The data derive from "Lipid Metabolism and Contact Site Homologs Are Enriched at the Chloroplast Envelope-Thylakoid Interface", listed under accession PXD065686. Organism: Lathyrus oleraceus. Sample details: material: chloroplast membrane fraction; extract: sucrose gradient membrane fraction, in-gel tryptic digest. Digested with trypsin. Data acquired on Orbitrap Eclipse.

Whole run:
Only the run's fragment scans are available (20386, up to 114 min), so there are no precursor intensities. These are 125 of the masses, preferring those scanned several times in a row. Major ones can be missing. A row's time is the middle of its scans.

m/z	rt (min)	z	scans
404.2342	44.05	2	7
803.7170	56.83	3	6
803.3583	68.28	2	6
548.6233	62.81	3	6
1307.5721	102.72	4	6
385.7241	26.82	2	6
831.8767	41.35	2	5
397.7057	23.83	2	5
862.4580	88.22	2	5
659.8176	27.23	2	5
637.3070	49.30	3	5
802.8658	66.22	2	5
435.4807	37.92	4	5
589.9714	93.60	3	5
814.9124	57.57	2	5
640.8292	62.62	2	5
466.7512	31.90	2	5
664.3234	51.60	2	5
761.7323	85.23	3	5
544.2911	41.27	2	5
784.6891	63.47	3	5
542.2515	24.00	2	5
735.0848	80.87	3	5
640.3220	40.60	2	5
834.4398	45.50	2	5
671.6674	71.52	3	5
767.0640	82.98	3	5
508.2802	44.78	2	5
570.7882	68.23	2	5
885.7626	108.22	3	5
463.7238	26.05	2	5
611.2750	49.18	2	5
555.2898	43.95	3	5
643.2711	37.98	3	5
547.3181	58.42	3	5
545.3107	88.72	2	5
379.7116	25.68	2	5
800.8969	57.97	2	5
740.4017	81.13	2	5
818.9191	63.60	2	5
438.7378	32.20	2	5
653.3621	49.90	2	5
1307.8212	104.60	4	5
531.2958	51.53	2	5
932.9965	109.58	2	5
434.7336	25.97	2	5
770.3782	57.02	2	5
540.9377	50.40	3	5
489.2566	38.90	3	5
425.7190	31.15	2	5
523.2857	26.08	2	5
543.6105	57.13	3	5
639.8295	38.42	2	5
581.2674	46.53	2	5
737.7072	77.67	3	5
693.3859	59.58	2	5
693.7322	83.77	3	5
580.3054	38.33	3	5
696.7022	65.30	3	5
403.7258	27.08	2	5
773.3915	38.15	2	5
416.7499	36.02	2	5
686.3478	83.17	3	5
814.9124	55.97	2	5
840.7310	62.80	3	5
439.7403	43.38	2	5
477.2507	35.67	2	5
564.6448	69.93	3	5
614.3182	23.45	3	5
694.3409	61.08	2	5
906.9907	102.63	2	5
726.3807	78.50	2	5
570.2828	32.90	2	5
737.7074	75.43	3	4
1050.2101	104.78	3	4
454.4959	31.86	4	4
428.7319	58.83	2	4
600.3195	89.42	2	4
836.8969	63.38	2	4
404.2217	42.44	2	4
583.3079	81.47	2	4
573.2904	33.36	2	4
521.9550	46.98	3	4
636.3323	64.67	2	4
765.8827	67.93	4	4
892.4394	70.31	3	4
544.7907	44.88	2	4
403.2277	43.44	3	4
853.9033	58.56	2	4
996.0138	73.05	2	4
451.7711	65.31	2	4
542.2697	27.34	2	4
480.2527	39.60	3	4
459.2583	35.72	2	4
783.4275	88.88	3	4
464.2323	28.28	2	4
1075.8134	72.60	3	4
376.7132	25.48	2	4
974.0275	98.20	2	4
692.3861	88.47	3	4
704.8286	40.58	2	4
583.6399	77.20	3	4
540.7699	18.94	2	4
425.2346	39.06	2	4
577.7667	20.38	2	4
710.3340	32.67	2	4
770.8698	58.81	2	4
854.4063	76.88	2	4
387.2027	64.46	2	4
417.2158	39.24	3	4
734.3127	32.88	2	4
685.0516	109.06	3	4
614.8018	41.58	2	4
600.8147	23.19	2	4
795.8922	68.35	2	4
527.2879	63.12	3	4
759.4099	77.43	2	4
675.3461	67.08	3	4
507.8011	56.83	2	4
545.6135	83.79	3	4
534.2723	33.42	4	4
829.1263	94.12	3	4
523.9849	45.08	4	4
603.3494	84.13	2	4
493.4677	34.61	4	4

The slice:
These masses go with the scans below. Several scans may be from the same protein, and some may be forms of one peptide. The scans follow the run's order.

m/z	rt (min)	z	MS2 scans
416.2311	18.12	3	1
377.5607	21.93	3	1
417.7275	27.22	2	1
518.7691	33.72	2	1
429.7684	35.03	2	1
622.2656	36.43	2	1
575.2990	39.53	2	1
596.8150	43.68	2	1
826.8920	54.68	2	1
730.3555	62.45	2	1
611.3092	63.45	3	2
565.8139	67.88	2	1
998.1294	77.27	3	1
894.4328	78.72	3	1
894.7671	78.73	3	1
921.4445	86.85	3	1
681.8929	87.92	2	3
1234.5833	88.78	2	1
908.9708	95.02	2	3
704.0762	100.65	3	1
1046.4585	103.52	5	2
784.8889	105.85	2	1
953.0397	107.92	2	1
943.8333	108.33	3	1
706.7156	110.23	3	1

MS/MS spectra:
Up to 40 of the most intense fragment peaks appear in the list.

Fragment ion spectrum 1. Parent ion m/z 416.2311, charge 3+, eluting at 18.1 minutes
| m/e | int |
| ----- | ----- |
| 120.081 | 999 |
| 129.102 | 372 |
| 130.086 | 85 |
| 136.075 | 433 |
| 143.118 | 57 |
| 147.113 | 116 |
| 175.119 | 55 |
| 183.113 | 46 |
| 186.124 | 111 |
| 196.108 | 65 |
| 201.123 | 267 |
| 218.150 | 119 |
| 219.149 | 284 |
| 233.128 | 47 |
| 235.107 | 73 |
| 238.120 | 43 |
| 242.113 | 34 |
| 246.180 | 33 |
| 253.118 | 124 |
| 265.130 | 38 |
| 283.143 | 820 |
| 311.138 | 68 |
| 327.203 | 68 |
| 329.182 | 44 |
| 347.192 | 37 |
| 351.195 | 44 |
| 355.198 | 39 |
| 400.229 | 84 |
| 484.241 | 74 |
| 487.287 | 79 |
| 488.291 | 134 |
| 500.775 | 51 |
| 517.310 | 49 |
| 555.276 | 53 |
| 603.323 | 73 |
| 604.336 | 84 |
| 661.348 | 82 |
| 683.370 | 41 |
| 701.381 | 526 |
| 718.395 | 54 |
Call: FVNGKPSGIEAK, probability 99%
Source protein: Photosystem II reaction center Psb28 protein (KIW84_061754, A0A9D5A4L6)
Assignments: F immonium = 120.08, y1-H2O = 129.10, y1-NH3 = 130.09, y1 = 147.11, internal GK = 186.12, y2-NH3 = 201.12, y2 = 218.15, a2 = 219.15, internal PSG = 242.11, y3-H2O = 329.18, y3 = 347.19, y7(2+) = 351.20, internal PSGI = 355.20, internal PSGIE = 484.24, y10(2+) = 500.78, internal PSGIEA = 555.28, y7-H2O = 683.37, y7 = 701.38

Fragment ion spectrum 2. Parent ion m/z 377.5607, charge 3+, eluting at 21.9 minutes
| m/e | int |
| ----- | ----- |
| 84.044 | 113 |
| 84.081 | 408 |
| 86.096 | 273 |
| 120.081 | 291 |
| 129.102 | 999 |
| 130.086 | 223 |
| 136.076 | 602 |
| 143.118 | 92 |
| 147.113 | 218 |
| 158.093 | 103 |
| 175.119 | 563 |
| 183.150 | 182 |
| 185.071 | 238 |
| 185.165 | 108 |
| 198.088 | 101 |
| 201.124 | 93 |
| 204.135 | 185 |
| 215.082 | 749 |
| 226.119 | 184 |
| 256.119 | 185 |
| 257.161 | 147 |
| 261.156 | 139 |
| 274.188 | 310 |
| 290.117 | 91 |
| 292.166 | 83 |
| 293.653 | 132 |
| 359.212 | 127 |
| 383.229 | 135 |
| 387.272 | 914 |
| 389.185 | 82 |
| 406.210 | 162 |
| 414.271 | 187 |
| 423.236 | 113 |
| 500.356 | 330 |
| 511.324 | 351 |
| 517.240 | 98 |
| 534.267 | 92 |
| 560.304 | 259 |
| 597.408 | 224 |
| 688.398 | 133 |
Call: YKNQPLIVR, probability 98%
Source protein: Bifunctional aspartokinase/homoserine dehydrogenase 1 (KIW84_071920, A0A9D4ZWH6)
Assignments: Q-NH3 immonium = 84.04, K-NH3 immonium = 84.08, L/I immonium = 86.10, Y immonium = 136.08, y1-NH3 = 158.09, y1 = 175.12, y2-NH3 = 257.16, y2 = 274.19, b2 = 292.17, y3 = 387.27, b3-NH3 = 389.19, b3 = 406.21, y4 = 500.36, b4-NH3 = 517.24, b4 = 534.27, y5 = 597.41

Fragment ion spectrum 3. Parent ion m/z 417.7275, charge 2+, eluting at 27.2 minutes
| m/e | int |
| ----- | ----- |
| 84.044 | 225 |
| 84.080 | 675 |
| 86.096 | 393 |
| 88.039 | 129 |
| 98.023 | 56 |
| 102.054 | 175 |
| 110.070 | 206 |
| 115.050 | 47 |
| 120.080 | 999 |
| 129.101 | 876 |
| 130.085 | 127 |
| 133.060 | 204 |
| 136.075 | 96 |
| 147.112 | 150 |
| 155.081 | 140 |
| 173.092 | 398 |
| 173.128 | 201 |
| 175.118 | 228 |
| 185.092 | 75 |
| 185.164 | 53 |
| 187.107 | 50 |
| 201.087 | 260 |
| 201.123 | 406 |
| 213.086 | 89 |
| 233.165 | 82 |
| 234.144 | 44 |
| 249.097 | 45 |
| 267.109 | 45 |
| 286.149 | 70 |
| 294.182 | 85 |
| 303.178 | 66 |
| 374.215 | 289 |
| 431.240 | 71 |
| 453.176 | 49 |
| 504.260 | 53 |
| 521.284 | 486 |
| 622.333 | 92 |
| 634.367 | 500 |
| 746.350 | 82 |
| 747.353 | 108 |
Call: AELFAQR, probability 99%
Source protein: Damage-control phosphatase ARMT1-like metal-binding domain-containing protein (KIW84_063540, A0A9D4WA49)
Assignments: E-H2O immonium = 84.04, L/I immonium = 86.10, E immonium = 102.05, F immonium = 120.08, a2 = 173.09, y1 = 175.12, b2 = 201.09, y2-NH3 = 286.15, y2 = 303.18, y3 = 374.22, y4-NH3 = 504.26, y4 = 521.28, y5 = 634.37

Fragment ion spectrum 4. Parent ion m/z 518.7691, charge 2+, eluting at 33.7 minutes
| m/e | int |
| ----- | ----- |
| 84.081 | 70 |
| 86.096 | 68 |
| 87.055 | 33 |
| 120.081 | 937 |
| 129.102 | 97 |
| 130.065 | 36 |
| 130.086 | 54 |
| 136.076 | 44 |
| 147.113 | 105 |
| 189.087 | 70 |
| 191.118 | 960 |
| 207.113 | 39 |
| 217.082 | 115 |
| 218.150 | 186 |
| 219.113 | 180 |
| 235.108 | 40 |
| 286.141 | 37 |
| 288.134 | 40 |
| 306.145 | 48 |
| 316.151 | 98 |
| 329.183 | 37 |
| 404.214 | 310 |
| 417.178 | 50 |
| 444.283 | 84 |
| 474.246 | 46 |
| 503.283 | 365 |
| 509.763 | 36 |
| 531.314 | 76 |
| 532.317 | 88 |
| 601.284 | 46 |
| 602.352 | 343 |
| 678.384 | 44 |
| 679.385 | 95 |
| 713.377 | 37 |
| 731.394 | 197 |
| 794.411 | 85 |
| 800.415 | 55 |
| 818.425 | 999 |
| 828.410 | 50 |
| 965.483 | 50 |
Call: AFSEVVGEAK, probability 99%
Source protein: Bifunctional aspartokinase/homoserine dehydrogenase 1 (KIW84_071920, A0A9D4ZWH6)
Assignments: K-NH3 immonium = 84.08, F immonium = 120.08, y1-H2O = 129.10, y1-NH3 = 130.09, y1 = 147.11, internal SE-CO = 189.09, a2 = 191.12, internal FS-CO = 207.11, internal SE = 217.08, y2 = 218.15, b2 = 219.11, internal FS = 235.11, internal VGE = 286.14, b3-H2O = 288.13, b3 = 306.15, internal SEV = 316.15, y3-H2O = 329.18, y4 = 404.21, b4-H2O = 417.18, y9-H2O(2+) = 474.25, y5 = 503.28, prec-H2O(2+) = 509.76, y6 = 602.35, y7-H2O = 713.38, y7 = 731.39, y8-H2O = 800.42, y8 = 818.43

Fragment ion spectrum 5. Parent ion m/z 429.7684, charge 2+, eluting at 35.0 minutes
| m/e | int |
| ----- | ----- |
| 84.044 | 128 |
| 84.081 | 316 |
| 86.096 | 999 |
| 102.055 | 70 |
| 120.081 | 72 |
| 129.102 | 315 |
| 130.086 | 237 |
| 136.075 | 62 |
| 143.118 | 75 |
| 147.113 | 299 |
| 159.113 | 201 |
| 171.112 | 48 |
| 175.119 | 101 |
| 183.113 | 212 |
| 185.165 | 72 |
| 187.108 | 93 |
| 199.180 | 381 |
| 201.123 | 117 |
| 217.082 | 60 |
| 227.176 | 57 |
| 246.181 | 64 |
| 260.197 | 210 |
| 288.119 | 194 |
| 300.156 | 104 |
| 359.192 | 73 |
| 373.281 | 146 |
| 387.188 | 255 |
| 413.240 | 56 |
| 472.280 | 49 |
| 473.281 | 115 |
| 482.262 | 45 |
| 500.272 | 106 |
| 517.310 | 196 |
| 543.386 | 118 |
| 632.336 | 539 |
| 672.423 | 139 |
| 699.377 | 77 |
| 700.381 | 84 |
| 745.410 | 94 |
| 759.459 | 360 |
Call: VSEAVILK, probability 99%
Source protein: Bifunctional aspartokinase/homoserine dehydrogenase 1 (KIW84_071920, A0A9D4ZWH6)
Assignments: E-H2O immonium = 84.04, K-NH3 immonium = 84.08, L/I immonium = 86.10, E immonium = 102.06, y1-H2O = 129.10, y1-NH3 = 130.09, internal AV-CO = 143.12, y1 = 147.11, a2 = 159.11, internal AV = 171.11, b2 = 187.11, internal IL-CO = 199.18, internal SE = 217.08, internal IL = 227.18, y2 = 260.20, internal SEA = 288.12, internal EAV = 300.16, a4 = 359.19, y3 = 373.28, b4 = 387.19, internal EAVI = 413.24, y5 = 543.39, y6 = 672.42, y7 = 759.46

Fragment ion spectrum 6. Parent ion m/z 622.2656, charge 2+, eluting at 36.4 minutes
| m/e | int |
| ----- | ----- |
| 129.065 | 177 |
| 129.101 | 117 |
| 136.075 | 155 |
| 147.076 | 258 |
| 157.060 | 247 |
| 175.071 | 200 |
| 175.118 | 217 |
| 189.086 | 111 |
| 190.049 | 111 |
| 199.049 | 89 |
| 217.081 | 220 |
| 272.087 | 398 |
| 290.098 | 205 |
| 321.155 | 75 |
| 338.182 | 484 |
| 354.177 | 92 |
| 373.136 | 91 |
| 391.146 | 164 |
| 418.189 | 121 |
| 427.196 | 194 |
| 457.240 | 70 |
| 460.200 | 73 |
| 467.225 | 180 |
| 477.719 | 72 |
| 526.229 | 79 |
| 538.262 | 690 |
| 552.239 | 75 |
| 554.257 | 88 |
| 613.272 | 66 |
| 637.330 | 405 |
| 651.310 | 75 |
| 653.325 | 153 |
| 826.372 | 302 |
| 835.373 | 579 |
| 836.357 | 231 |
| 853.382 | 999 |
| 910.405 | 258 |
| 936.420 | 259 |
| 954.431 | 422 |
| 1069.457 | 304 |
Call: no confident match

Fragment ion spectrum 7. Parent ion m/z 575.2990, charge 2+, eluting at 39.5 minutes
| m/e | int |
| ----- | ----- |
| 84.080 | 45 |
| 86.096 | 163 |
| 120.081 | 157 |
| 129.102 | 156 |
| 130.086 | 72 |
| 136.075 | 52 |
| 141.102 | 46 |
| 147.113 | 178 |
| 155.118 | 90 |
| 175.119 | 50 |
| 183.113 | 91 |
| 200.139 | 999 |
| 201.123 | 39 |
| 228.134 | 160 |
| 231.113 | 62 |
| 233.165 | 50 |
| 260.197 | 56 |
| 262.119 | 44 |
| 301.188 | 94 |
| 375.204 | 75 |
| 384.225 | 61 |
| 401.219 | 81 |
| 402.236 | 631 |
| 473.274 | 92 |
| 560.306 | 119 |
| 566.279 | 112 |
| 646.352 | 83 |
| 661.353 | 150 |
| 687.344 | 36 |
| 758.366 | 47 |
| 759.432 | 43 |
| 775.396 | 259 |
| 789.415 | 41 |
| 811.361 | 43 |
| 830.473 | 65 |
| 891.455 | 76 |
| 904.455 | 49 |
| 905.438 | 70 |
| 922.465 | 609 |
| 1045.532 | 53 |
Call: NIFNTSAPGTK, probability 99%
Source protein: a variant or close relative of Bifunctional aspartokinase/homoserine dehydrogenase 1 (KIW84_071920, A0A9D4ZWH6)
Assignments: K-NH3 immonium = 84.08, L/I immonium = 86.10, F immonium = 120.08, y1-H2O = 129.10, y1-NH3 = 130.09, y1 = 147.11, a2 = 200.14, b2 = 228.13, internal FN = 262.12, b3 = 375.20, y4-H2O = 384.23, y4 = 402.24, y5 = 473.27, y6 = 560.31, y7 = 661.35, y8-NH3 = 758.37, y8 = 775.40, y9-H2O = 904.46, y9-NH3 = 905.44, y9 = 922.47

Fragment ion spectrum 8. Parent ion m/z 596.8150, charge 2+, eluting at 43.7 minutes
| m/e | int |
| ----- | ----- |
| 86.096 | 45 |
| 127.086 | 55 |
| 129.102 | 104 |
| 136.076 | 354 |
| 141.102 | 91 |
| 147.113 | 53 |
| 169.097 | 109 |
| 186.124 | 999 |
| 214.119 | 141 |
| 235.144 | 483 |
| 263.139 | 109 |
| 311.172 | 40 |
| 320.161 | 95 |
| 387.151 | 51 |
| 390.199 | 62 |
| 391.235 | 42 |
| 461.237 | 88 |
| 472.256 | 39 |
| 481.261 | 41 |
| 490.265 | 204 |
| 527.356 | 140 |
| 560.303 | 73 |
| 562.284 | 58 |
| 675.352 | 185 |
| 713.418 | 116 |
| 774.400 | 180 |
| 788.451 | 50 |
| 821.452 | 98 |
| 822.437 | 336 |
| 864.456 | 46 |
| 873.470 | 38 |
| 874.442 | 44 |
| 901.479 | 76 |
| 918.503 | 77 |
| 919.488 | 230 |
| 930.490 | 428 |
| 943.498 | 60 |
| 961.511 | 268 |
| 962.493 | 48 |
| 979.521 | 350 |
Call: YVGVVDVANEK, probability 99%
Source protein: a variant or close relative of Bifunctional aspartokinase/homoserine dehydrogenase 1 (KIW84_071920, A0A9D4ZWH6)
Assignments: y1-H2O = 129.10, Y immonium = 136.08, y1 = 147.11, a2 = 235.14, b2 = 263.14, b3 = 320.16, y3 = 390.20, y4 = 461.24, y5 = 560.30, y7 = 774.40, y8 = 873.47, y9 = 930.49

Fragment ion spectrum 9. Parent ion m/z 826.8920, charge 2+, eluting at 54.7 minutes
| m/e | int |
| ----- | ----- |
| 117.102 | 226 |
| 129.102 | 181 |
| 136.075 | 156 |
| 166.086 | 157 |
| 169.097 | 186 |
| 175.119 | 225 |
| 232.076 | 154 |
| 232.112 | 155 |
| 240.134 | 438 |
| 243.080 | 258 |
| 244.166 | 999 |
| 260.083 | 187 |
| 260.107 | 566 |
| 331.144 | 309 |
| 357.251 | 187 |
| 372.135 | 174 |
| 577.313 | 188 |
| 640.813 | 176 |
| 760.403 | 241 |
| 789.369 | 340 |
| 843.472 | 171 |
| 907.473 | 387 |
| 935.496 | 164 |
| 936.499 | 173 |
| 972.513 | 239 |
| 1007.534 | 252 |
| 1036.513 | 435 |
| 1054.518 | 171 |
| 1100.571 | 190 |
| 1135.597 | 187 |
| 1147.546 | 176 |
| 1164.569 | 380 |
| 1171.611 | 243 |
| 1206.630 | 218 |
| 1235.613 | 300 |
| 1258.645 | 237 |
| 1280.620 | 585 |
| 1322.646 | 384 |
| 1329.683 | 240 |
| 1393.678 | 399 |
Call: VC[Carbamidomethyl]ASAQEFM[Oxidation]QQLPK, probability 99%
Source protein: Bifunctional aspartokinase/homoserine dehydrogenase 1 (KIW84_071920, A0A9D4ZWH6)
Assignments: y1-H2O = 129.10, internal C[Carbamidomethyl]A = 232.08, a2 = 232.11, y2 = 244.17, b2 = 260.11, b3 = 331.14, y3 = 357.25, y6 = 760.40, y7-CH4SO = 843.47, y7 = 907.47, y8-CH4SO = 972.51, y8 = 1036.51, y9-CH4SO = 1100.57, y9-NH3 = 1147.55, y9 = 1164.57, y10-CH4SO = 1171.61, y10 = 1235.61, y11-CH4SO = 1258.65, y11 = 1322.65, y12-CH4SO = 1329.68, y12 = 1393.68

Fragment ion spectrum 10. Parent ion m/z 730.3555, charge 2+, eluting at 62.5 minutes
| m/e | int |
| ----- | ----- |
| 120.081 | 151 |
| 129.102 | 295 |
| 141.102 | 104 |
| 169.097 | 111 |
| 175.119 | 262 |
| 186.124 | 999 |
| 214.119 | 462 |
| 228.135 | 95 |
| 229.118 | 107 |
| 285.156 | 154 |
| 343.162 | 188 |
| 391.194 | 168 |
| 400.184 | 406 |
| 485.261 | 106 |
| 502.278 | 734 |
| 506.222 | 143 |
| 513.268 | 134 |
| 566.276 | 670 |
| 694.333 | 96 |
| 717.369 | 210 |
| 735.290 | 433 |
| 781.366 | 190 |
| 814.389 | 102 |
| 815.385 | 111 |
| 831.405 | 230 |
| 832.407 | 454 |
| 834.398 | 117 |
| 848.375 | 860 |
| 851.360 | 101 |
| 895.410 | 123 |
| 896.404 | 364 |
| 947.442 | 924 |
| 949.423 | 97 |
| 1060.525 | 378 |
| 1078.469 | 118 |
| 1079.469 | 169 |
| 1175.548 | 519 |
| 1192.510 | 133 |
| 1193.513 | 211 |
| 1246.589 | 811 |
Call: NVADIVLNDDSER, probability 99%
Source protein: Bifunctional aspartokinase/homoserine dehydrogenase 1 (KIW84_071920, A0A9D4ZWH6)
Assignments: y1 = 175.12, a2 = 186.12, b2 = 214.12, internal LN = 228.14, internal DI = 229.12, b3 = 285.16, internal LND = 343.16, y3 = 391.19, b4 = 400.18, y4 = 506.22, b5 = 513.27, y6 = 735.29, y7 = 848.38, y8 = 947.44, y9 = 1060.53, y10 = 1175.55, y11 = 1246.59

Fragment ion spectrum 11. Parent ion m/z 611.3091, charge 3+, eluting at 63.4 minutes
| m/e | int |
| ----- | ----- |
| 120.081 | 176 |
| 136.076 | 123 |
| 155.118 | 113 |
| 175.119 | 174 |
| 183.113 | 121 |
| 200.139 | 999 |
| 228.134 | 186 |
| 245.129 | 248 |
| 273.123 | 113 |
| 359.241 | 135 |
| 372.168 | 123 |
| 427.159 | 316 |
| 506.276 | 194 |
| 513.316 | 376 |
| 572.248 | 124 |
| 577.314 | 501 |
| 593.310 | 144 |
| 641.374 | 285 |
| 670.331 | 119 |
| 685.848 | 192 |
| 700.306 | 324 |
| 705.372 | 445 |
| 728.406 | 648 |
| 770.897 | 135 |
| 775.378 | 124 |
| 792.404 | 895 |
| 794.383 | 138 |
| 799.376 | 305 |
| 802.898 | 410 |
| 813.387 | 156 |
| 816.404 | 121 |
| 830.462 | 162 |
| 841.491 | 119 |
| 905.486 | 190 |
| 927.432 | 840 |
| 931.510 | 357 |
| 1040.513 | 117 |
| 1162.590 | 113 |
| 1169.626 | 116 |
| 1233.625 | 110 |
Call: NIFSHAEQISQAM[Oxidation]IAR, probability 99%
Source protein: Protein abci12 (KIW84_014985, A0A9D5H001)
Assignments: F immonium = 120.08, y1 = 175.12, a2 = 200.14, b2 = 228.13, y4-NH3(2+) = 245.13, y3 = 359.24, internal FSH = 372.17, y4 = 506.28, y5-CH4SO = 513.32, y5 = 577.31, y6-CH4SO = 641.37, b6 = 670.33, y12(2+) = 685.85, y6 = 705.37, y7-CH4SO = 728.41, y14-CH4SO(2+) = 770.90, y7-NH3 = 775.38, y7 = 792.40, y14-NH3(2+) = 794.38, b7 = 799.38, y14(2+) = 802.90, y8-CH4SO = 841.49, y8 = 905.49, b8 = 927.43, b9 = 1040.51, y10 = 1162.59, y11-CH4SO = 1169.63, y11 = 1233.63

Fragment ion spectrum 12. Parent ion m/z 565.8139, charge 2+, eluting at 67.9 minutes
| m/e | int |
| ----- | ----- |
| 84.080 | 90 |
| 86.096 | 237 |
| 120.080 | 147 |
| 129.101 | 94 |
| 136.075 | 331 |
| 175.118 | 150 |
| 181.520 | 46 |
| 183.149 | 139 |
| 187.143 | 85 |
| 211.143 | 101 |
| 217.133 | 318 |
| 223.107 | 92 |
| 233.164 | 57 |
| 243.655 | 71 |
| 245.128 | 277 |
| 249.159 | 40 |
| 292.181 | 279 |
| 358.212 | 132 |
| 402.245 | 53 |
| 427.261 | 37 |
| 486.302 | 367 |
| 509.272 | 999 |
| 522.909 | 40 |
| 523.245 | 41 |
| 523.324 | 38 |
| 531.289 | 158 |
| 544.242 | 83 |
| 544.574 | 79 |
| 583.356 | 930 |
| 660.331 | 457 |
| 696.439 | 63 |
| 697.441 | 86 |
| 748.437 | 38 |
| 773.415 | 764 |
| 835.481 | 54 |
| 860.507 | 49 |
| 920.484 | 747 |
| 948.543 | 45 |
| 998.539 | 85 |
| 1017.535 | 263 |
Call: IPFLEEQVR, probability 99%
Source protein: Protein PLASTID TRANSCRIPTIONALLY ACTIVE 7 (KIW84_052356, A0A9D5AF15)
Assignments: L/I immonium = 86.10, F immonium = 120.08, y1 = 175.12, a2 = 183.15, b2 = 211.14, internal PF-CO = 217.13, internal PF = 245.13, b3 = 358.21, y3 = 402.25, y8(2+) = 509.27, y4 = 531.29, y5 = 660.33, y6 = 773.42, y7 = 920.48, y8 = 1017.54

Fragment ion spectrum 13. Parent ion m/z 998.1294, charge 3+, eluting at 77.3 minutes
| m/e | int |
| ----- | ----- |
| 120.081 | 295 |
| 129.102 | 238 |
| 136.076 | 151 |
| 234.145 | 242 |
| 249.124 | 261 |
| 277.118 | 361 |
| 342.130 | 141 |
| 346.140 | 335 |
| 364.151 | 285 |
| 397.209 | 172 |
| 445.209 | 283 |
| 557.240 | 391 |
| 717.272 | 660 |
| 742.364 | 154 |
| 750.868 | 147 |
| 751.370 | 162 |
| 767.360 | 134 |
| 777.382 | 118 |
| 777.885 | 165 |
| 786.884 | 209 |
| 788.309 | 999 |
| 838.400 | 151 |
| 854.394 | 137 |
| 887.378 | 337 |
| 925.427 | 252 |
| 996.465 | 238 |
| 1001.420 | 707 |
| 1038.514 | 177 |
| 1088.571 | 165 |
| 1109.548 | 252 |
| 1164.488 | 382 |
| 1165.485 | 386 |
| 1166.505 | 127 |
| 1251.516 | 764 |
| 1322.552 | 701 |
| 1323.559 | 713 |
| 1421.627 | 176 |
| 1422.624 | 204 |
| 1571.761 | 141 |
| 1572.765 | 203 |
Call: FESVLGTKPEPDEAAVASYNVAC[Carbamidomethyl]C[Carbamidomethyl]YSK, probability 99%
Source protein: Uroporphyrin-III C-methyltransferase (KIW84_071672, A0A9D4VL64)
Assignments: F immonium = 120.08, y1-H2O = 129.10, Y immonium = 136.08, y2 = 234.15, a2 = 249.12, b2 = 277.12, internal EPD = 342.13, b3-H2O = 346.14, b3 = 364.15, y3 = 397.21, b4-H2O = 445.21, y4 = 557.24, y5 = 717.27, b14(2+) = 750.87, b14(2+)+i = 751.37, b15-H2O(2+) = 777.38, b15-H2O(2+)+i = 777.89, y6 = 788.31, y7 = 887.38, y8 = 1001.42, b10 = 1088.57, y9 = 1164.49, y9+i = 1165.49, y10 = 1251.52, y11 = 1322.55, y11+i = 1323.56, y12 = 1421.63, y12+i = 1422.62, b15 = 1571.76, b15+i = 1572.77

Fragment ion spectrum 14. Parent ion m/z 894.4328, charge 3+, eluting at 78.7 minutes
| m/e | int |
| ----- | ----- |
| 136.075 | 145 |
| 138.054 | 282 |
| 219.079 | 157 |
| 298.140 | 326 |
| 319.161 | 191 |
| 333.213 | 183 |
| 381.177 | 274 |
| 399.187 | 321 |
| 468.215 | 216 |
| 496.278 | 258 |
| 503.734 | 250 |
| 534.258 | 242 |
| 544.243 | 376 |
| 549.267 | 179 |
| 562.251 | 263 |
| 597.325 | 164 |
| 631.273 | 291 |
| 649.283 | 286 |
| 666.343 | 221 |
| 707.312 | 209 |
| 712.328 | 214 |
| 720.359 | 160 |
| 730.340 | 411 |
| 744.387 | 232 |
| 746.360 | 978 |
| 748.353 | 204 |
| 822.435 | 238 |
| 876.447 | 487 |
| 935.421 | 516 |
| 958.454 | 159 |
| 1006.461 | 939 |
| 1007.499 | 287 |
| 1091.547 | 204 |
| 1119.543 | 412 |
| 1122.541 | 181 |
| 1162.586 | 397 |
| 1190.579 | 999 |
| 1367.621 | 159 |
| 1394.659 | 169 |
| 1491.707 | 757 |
Call: GRDGGTYIDAIAPGGSADNAGVFTVGDK, probability 90%
Source protein: Uroporphyrin-III C-methyltransferase (KIW84_071672, A0A9D4VL64)
Assignments: Y immonium = 136.08, y3 = 319.16, b9(2+) = 468.22, b10(2+) = 503.73, b6 = 544.24, y6 = 666.34, b7 = 707.31, y16(2+) = 746.36, y8 = 822.44, y9-NH3 = 876.45, b9 = 935.42, b10 = 1006.46, a11 = 1091.55, b11 = 1119.54, y11 = 1122.54, a12 = 1162.59, b12 = 1190.58, y15 = 1394.66, y16 = 1491.71

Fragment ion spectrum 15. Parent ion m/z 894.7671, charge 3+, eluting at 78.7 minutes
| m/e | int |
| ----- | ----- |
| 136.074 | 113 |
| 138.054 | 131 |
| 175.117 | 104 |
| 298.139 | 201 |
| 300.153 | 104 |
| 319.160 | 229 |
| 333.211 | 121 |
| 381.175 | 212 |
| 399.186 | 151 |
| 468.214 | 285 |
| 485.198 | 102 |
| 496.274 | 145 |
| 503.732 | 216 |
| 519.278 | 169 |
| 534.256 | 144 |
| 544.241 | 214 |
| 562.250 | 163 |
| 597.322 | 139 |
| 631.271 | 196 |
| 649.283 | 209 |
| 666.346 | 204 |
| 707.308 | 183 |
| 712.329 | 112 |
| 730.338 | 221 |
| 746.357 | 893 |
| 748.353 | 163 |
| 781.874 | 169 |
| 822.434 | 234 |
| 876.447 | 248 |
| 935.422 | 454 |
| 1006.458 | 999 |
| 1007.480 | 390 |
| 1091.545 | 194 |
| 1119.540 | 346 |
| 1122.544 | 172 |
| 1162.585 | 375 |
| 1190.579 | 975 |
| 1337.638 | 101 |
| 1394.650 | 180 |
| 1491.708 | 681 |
Call: GRDGGTYIDAIAPGGSADNAGVFTVGDK picked at isotope +1, probability 90%
Source protein: Uroporphyrin-III C-methyltransferase (KIW84_071672, A0A9D4VL64)
Assignments: Y immonium = 136.07, internal IDA = 300.15, y3 = 319.16, b9(2+) = 468.21, internal PGGSAD = 485.20, b10(2+) = 503.73, y5 = 519.28, b6 = 544.24, y6 = 666.35, b7 = 707.31, y16(2+) = 746.36, y17(2+) = 781.87, y8 = 822.43, y9-NH3 = 876.45, b9 = 935.42, b10 = 1006.46, a11 = 1091.55, b11 = 1119.54, y11 = 1122.54, a12 = 1162.59, b12 = 1190.58, y14 = 1337.64, y15 = 1394.65, y16 = 1491.71

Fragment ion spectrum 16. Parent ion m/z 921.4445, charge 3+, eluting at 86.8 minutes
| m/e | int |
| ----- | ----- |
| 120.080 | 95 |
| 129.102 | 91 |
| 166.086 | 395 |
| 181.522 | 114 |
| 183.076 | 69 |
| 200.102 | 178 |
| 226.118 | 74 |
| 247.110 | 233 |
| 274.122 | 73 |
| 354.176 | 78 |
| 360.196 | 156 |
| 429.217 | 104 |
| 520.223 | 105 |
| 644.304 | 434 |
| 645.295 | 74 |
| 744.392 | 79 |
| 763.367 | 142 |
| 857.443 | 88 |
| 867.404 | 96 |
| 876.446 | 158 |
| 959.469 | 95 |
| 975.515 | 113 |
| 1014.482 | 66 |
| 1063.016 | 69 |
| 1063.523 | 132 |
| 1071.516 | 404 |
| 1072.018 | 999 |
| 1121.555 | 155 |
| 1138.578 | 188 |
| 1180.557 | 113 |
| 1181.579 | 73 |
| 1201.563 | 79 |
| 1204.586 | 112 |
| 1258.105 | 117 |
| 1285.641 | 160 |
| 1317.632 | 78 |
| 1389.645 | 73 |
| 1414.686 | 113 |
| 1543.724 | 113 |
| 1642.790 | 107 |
Call: unknown

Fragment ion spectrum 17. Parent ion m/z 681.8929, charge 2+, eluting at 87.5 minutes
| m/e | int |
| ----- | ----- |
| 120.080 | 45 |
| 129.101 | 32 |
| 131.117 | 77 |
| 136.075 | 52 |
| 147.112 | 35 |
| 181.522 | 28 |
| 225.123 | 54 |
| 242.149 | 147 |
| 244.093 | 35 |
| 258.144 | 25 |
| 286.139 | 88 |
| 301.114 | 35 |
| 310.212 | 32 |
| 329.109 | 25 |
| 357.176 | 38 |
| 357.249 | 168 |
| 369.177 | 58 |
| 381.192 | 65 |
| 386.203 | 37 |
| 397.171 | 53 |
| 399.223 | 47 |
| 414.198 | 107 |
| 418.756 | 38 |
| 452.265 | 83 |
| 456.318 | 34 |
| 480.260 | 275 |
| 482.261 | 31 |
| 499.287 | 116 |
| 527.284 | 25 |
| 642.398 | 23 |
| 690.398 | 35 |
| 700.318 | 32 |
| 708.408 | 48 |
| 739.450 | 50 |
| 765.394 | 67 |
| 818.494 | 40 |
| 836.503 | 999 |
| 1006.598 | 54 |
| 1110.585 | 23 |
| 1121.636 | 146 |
Call: no peptide assigned

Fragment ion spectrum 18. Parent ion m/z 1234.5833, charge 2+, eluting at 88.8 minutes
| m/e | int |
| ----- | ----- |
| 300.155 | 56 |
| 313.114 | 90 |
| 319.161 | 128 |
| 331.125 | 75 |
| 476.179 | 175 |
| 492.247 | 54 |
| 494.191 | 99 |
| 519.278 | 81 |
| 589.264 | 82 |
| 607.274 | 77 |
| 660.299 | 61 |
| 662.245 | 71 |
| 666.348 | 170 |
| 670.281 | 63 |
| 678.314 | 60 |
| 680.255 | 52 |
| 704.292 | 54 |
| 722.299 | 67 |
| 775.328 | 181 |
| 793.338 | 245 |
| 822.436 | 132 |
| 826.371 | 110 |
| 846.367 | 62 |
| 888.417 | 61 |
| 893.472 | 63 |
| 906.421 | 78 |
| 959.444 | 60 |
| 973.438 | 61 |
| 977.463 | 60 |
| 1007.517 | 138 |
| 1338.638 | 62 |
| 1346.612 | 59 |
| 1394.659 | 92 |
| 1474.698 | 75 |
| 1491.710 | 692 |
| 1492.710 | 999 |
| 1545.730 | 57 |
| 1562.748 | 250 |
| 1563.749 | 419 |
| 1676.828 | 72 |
Against scan 14, the neutral mass is about 213.12 Da lighter. Recurring here: that scan's y3, y6, y8, y15 and y16. Moved by the same mass: that scan's b6 to 331.13 (b4 here), b7 to 494.19 (b5 here), b9 to 722.30 (b7 here), b10 to 793.34 (b8 here), b11 to 906.42 (b9 here).
Call: DGGTYIDAIAPGGSADNAGVFTVGDK, probability 99%
Source protein: Uroporphyrin-III C-methyltransferase (KIW84_071672, A0A9D4VL64)
Assignments: internal IDA = 300.16, b4-H2O = 313.11, y3 = 319.16, b4 = 331.13, b5-H2O = 476.18, b5 = 494.19, y5 = 519.28, b6-H2O = 589.26, b6 = 607.27, y6 = 666.35, b7-H2O = 704.29, b7 = 722.30, b8-H2O = 775.33, b8 = 793.34, y8 = 822.44, b9-H2O = 888.42, y9 = 893.47, b9 = 906.42, b10-H2O = 959.44, b10 = 977.46, y10 = 1007.52, b15 = 1346.61, y15 = 1394.66, y16 = 1491.71, y16+i = 1492.71, y17-NH3 = 1545.73, y17 = 1562.75, y17+i = 1563.75

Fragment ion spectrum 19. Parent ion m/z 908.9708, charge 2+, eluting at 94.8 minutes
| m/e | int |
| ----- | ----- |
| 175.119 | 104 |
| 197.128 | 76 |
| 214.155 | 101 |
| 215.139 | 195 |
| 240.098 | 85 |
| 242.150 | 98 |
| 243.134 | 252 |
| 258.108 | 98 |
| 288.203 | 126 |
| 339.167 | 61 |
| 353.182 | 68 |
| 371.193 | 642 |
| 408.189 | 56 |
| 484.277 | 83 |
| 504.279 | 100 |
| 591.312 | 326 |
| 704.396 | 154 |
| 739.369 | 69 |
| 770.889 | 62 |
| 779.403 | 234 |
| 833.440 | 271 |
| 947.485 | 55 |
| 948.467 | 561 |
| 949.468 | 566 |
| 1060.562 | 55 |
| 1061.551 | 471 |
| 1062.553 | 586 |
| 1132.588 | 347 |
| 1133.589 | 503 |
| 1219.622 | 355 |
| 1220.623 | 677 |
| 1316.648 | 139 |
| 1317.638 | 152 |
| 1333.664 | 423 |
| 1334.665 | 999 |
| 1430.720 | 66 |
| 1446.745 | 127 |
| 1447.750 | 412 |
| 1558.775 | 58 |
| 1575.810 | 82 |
Call: no reliable match

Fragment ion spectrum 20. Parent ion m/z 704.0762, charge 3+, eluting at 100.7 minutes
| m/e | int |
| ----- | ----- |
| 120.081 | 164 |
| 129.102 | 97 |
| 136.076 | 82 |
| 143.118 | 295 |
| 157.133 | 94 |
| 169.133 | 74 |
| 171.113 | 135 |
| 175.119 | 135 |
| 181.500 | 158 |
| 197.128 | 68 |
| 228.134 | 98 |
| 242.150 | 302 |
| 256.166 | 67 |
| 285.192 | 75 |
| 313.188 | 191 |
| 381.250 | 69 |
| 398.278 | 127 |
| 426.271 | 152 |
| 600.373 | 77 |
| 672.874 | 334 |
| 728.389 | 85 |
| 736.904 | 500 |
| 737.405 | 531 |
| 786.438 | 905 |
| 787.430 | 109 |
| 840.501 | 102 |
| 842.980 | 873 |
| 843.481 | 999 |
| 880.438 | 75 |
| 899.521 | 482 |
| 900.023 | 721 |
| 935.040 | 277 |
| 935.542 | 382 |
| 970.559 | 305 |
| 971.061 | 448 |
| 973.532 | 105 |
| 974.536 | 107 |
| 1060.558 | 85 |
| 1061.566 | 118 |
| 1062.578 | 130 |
Call: GLAALLVQGFSGRPVNEIIR, probability 98%
Source protein: SufE-like protein 1 (KIW84_061328, A0A9D4W3X6)
Assignments: F immonium = 120.08, a2 = 143.12, internal PV-CO = 169.13, b2 = 171.11, y1 = 175.12, internal PV = 197.13, internal VQ = 228.13, b3 = 242.15, internal LAA = 256.17, a4 = 285.19, b4 = 313.19, a5 = 398.28, b5 = 426.27, y12(2+) = 672.87, y13-NH3(2+) = 728.39, y13(2+) = 736.90, y13(2+)+i = 737.41, y14(2+) = 786.44, y7 = 840.50, y15(2+) = 842.98, y15(2+)+i = 843.48, y16(2+) = 899.52, y16(2+)+i = 900.02, y17(2+) = 935.04, y17(2+)+i = 935.54

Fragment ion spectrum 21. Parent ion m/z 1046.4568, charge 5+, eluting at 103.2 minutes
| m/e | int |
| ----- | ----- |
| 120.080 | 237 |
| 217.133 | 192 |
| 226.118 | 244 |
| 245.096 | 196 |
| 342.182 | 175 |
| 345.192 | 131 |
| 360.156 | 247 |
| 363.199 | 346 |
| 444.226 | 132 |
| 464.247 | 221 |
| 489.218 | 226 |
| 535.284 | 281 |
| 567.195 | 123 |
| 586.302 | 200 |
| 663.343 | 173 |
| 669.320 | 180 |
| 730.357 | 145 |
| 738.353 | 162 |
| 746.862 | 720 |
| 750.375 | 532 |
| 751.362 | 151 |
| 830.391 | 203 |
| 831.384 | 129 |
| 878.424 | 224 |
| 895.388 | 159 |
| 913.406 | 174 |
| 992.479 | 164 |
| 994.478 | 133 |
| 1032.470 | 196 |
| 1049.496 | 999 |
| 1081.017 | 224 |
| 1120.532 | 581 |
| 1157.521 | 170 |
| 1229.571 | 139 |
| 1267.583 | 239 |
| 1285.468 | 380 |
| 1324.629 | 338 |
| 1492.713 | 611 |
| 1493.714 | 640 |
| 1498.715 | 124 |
Call: unassigned

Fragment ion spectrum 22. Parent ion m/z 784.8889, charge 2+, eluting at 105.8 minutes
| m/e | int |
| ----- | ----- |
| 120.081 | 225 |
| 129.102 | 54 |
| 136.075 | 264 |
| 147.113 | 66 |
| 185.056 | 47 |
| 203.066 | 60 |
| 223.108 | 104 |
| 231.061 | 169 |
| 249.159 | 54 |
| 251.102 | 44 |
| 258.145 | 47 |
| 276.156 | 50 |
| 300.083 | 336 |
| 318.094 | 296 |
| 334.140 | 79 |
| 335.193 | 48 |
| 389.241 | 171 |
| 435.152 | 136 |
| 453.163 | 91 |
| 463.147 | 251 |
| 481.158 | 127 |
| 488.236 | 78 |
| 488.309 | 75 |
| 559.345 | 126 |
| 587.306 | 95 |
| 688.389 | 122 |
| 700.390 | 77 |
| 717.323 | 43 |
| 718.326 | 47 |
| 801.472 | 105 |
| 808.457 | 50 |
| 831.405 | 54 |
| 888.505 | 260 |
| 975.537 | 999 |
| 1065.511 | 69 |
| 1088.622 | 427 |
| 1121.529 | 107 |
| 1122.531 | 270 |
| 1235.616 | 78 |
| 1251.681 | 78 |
Call: DDSYISSLEAVLEK, probability 99%
Source protein: Bifunctional aspartokinase/homoserine dehydrogenase 1 (KIW84_071920, A0A9D4ZWH6)
Assignments: y1-H2O = 129.10, Y immonium = 136.08, y1 = 147.11, a2 = 203.07, internal SY-CO = 223.11, b2 = 231.06, internal SY = 251.10, y2-H2O = 258.15, y2 = 276.16, b3-H2O = 300.08, b3 = 318.09, y3 = 389.24, a4 = 453.16, b4-H2O = 463.15, b4 = 481.16, y4 = 488.31, y5 = 559.35, y6 = 688.39, y7 = 801.47, y8 = 888.51, y9 = 975.54, y10 = 1088.62, y11 = 1251.68

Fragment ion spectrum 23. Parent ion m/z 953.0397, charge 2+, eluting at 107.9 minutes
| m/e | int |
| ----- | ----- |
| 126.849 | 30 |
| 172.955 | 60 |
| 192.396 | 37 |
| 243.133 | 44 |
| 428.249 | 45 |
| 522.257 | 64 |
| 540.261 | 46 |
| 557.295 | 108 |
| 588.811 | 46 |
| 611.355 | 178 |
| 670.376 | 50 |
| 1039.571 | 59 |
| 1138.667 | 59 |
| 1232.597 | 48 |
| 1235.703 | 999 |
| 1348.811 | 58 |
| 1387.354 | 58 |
Call: LELSNIPVESLVPEPLR, probability 90%
Source protein: Bifunctional aspartokinase/homoserine dehydrogenase 1 (KIW84_071920, A0A9D4ZWH6)
Assignments: b2 = 243.13, internal LSNI = 428.25, b5-NH3 = 540.26, b5 = 557.30, y5 = 611.36, b6 = 670.38, y9 = 1039.57, y10 = 1138.67, y11 = 1235.70

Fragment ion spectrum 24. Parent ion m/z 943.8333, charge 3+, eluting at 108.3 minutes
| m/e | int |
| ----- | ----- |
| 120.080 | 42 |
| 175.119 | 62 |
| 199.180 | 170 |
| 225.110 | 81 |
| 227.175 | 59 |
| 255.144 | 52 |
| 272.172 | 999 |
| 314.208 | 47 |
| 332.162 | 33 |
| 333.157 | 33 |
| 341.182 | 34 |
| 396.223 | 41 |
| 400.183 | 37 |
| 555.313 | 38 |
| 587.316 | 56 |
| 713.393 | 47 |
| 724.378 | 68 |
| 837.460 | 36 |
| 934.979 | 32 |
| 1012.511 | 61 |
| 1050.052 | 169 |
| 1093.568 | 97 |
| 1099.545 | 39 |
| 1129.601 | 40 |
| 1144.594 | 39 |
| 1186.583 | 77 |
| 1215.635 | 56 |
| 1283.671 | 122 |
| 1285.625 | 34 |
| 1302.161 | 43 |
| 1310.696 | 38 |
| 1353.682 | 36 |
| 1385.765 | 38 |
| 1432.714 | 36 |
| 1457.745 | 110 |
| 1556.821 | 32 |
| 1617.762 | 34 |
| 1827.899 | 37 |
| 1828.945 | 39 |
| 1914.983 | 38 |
Call: LISSATASPIGQFVSSPTTFLHSIDPR, probability 90%
Source protein: Protein abci12 (KIW84_014985, A0A9D5H001)
Assignments: F immonium = 120.08, y1 = 175.12, a2 = 199.18, b2 = 227.18, y2-NH3 = 255.14, y2 = 272.17, b3 = 314.21, internal GQF = 333.16, internal PIGQ = 396.22, b6-H2O = 555.31, y5 = 587.32, y6 = 724.38, y7 = 837.46, y19(2+) = 1050.05, y20(2+) = 1093.57, y11 = 1283.67, y25(2+) = 1302.16, y12-NH3 = 1353.68, y13 = 1457.75, y14 = 1556.82, b19-NH3 = 1828.95

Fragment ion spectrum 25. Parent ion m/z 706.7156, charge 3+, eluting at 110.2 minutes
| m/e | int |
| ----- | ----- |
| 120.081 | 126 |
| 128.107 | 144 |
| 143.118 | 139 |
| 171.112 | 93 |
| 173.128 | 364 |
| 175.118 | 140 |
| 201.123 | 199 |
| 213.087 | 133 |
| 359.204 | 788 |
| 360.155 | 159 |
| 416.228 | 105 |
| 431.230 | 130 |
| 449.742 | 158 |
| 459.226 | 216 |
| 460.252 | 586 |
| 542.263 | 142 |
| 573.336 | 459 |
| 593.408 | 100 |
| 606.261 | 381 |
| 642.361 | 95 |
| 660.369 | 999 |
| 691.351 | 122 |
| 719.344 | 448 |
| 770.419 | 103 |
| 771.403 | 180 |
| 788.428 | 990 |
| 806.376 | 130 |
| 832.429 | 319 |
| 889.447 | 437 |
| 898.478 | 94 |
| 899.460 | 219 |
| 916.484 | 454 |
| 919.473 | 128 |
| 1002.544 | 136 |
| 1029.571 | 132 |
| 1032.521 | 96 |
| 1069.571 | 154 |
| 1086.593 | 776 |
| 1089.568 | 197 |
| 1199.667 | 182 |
Call: VTPDFVM[Oxidation]LLGLQQSLTPSR, probability 99%
Source protein: SufE-like protein 1 (KIW84_061328, A0A9D4W3X6)
Assignments: F immonium = 120.08, internal LG-CO = 143.12, internal LG = 171.11, a2 = 173.13, y1 = 175.12, b2 = 201.12, internal PD = 213.09, y3 = 359.20, internal PDF = 360.16, internal M[Oxidation]LLG = 431.23, y8-H2O(2+) = 449.74, internal PDFV = 459.23, y4 = 460.25, b5-H2O = 542.26, y5 = 573.34, internal PDFVM[Oxidation] = 606.26, y6-H2O = 642.36, y6 = 660.37, internal PDFVM[Oxidation]L = 719.34, y7-H2O = 770.42, y7-NH3 = 771.40, y7 = 788.43, b7 = 806.38, y8-H2O = 898.48, y8-NH3 = 899.46, y8 = 916.48, y9 = 1029.57, y10-NH3 = 1069.57, y10 = 1086.59, b10 = 1089.57, y11 = 1199.67

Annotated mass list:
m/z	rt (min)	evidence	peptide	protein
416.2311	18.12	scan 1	FVNGKPSGIEAK	Photosystem II reaction center Psb28 protein (A0A9D5A4L6)
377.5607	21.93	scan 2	YKNQPLIVR	Bifunctional aspartokinase/homoserine dehydrogenase 1 (A0A9D4ZWH6)
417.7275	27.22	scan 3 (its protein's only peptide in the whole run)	AELFAQR	Damage-control phosphatase ARMT1-like metal-binding domain-containing protein (A0A9D4WA49) (rests on one peptide)
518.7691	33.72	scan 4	AFSEVVGEAK	Bifunctional aspartokinase/homoserine dehydrogenase 1 (A0A9D4ZWH6)
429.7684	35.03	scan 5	VSEAVILK	Bifunctional aspartokinase/homoserine dehydrogenase 1 (A0A9D4ZWH6)
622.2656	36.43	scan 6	not assigned	-
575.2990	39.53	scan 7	NIFNTSAPGTK	a variant or close relative of Bifunctional aspartokinase/homoserine dehydrogenase 1 (A0A9D4ZWH6)
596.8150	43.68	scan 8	YVGVVDVANEK	a variant or close relative of Bifunctional aspartokinase/homoserine dehydrogenase 1 (A0A9D4ZWH6)
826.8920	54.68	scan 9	VC[Carbamidomethyl]ASAQEFM[Oxidation]QQLPK	Bifunctional aspartokinase/homoserine dehydrogenase 1 (A0A9D4ZWH6)
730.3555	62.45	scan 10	NVADIVLNDDSER	Bifunctional aspartokinase/homoserine dehydrogenase 1 (A0A9D4ZWH6)
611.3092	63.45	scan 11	NIFSHAEQISQAM[Oxidation]IAR	Protein abci12 (A0A9D5H001)
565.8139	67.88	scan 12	IPFLEEQVR	Protein PLASTID TRANSCRIPTIONALLY ACTIVE 7 (A0A9D5AF15)
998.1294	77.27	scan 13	FESVLGTKPEPDEAAVASYNVAC[Carbamidomethyl]C[Carbamidomethyl]YSK	Uroporphyrin-III C-methyltransferase (A0A9D4VL64)
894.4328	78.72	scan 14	GRDGGTYIDAIAPGGSADNAGVFTVGDK	Uroporphyrin-III C-methyltransferase (A0A9D4VL64)
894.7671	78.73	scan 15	GRDGGTYIDAIAPGGSADNAGVFTVGDK picked at isotope +1	Uroporphyrin-III C-methyltransferase (A0A9D4VL64)
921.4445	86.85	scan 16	not assigned	-
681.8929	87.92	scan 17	not assigned	-
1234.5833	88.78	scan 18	DGGTYIDAIAPGGSADNAGVFTVGDK	Uroporphyrin-III C-methyltransferase (A0A9D4VL64)
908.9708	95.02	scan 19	not assigned	-
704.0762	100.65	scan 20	GLAALLVQGFSGRPVNEIIR	SufE-like protein 1 (A0A9D4W3X6)
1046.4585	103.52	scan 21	not assigned	-
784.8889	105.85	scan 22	DDSYISSLEAVLEK	Bifunctional aspartokinase/homoserine dehydrogenase 1 (A0A9D4ZWH6)
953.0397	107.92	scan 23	LELSNIPVESLVPEPLR	Bifunctional aspartokinase/homoserine dehydrogenase 1 (A0A9D4ZWH6)
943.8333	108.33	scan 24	LISSATASPIGQFVSSPTTFLHSIDPR	Protein abci12 (A0A9D5H001)
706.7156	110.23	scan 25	VTPDFVM[Oxidation]LLGLQQSLTPSR	SufE-like protein 1 (A0A9D4W3X6)

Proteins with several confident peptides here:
- Scans 2, 4, 5, 7, 8, 9, 10, 22 and 23: 9 peptides of Bifunctional aspartokinase/homoserine dehydrogenase 1 (KIW84_071920, A0A9D4ZWH6) or of its close relatives.
- Scans 11 and 24: 2 peptides of Protein abci12 (KIW84_014985, A0A9D5H001). These scans cover residues 111-137 and 350-365 of its 410 residues.
- Scans 13, 14, 15 and 18: 3 peptides of Uroporphyrin-III C-methyltransferase (KIW84_071672, A0A9D4VL64). These scans cover residues 141-168 and 277-303 of its 373 residues.
- Scans 20 and 25: 2 peptides of SufE-like protein 1 (KIW84_061328, A0A9D4W3X6). These scans cover residues 218-256 of its 419 residues.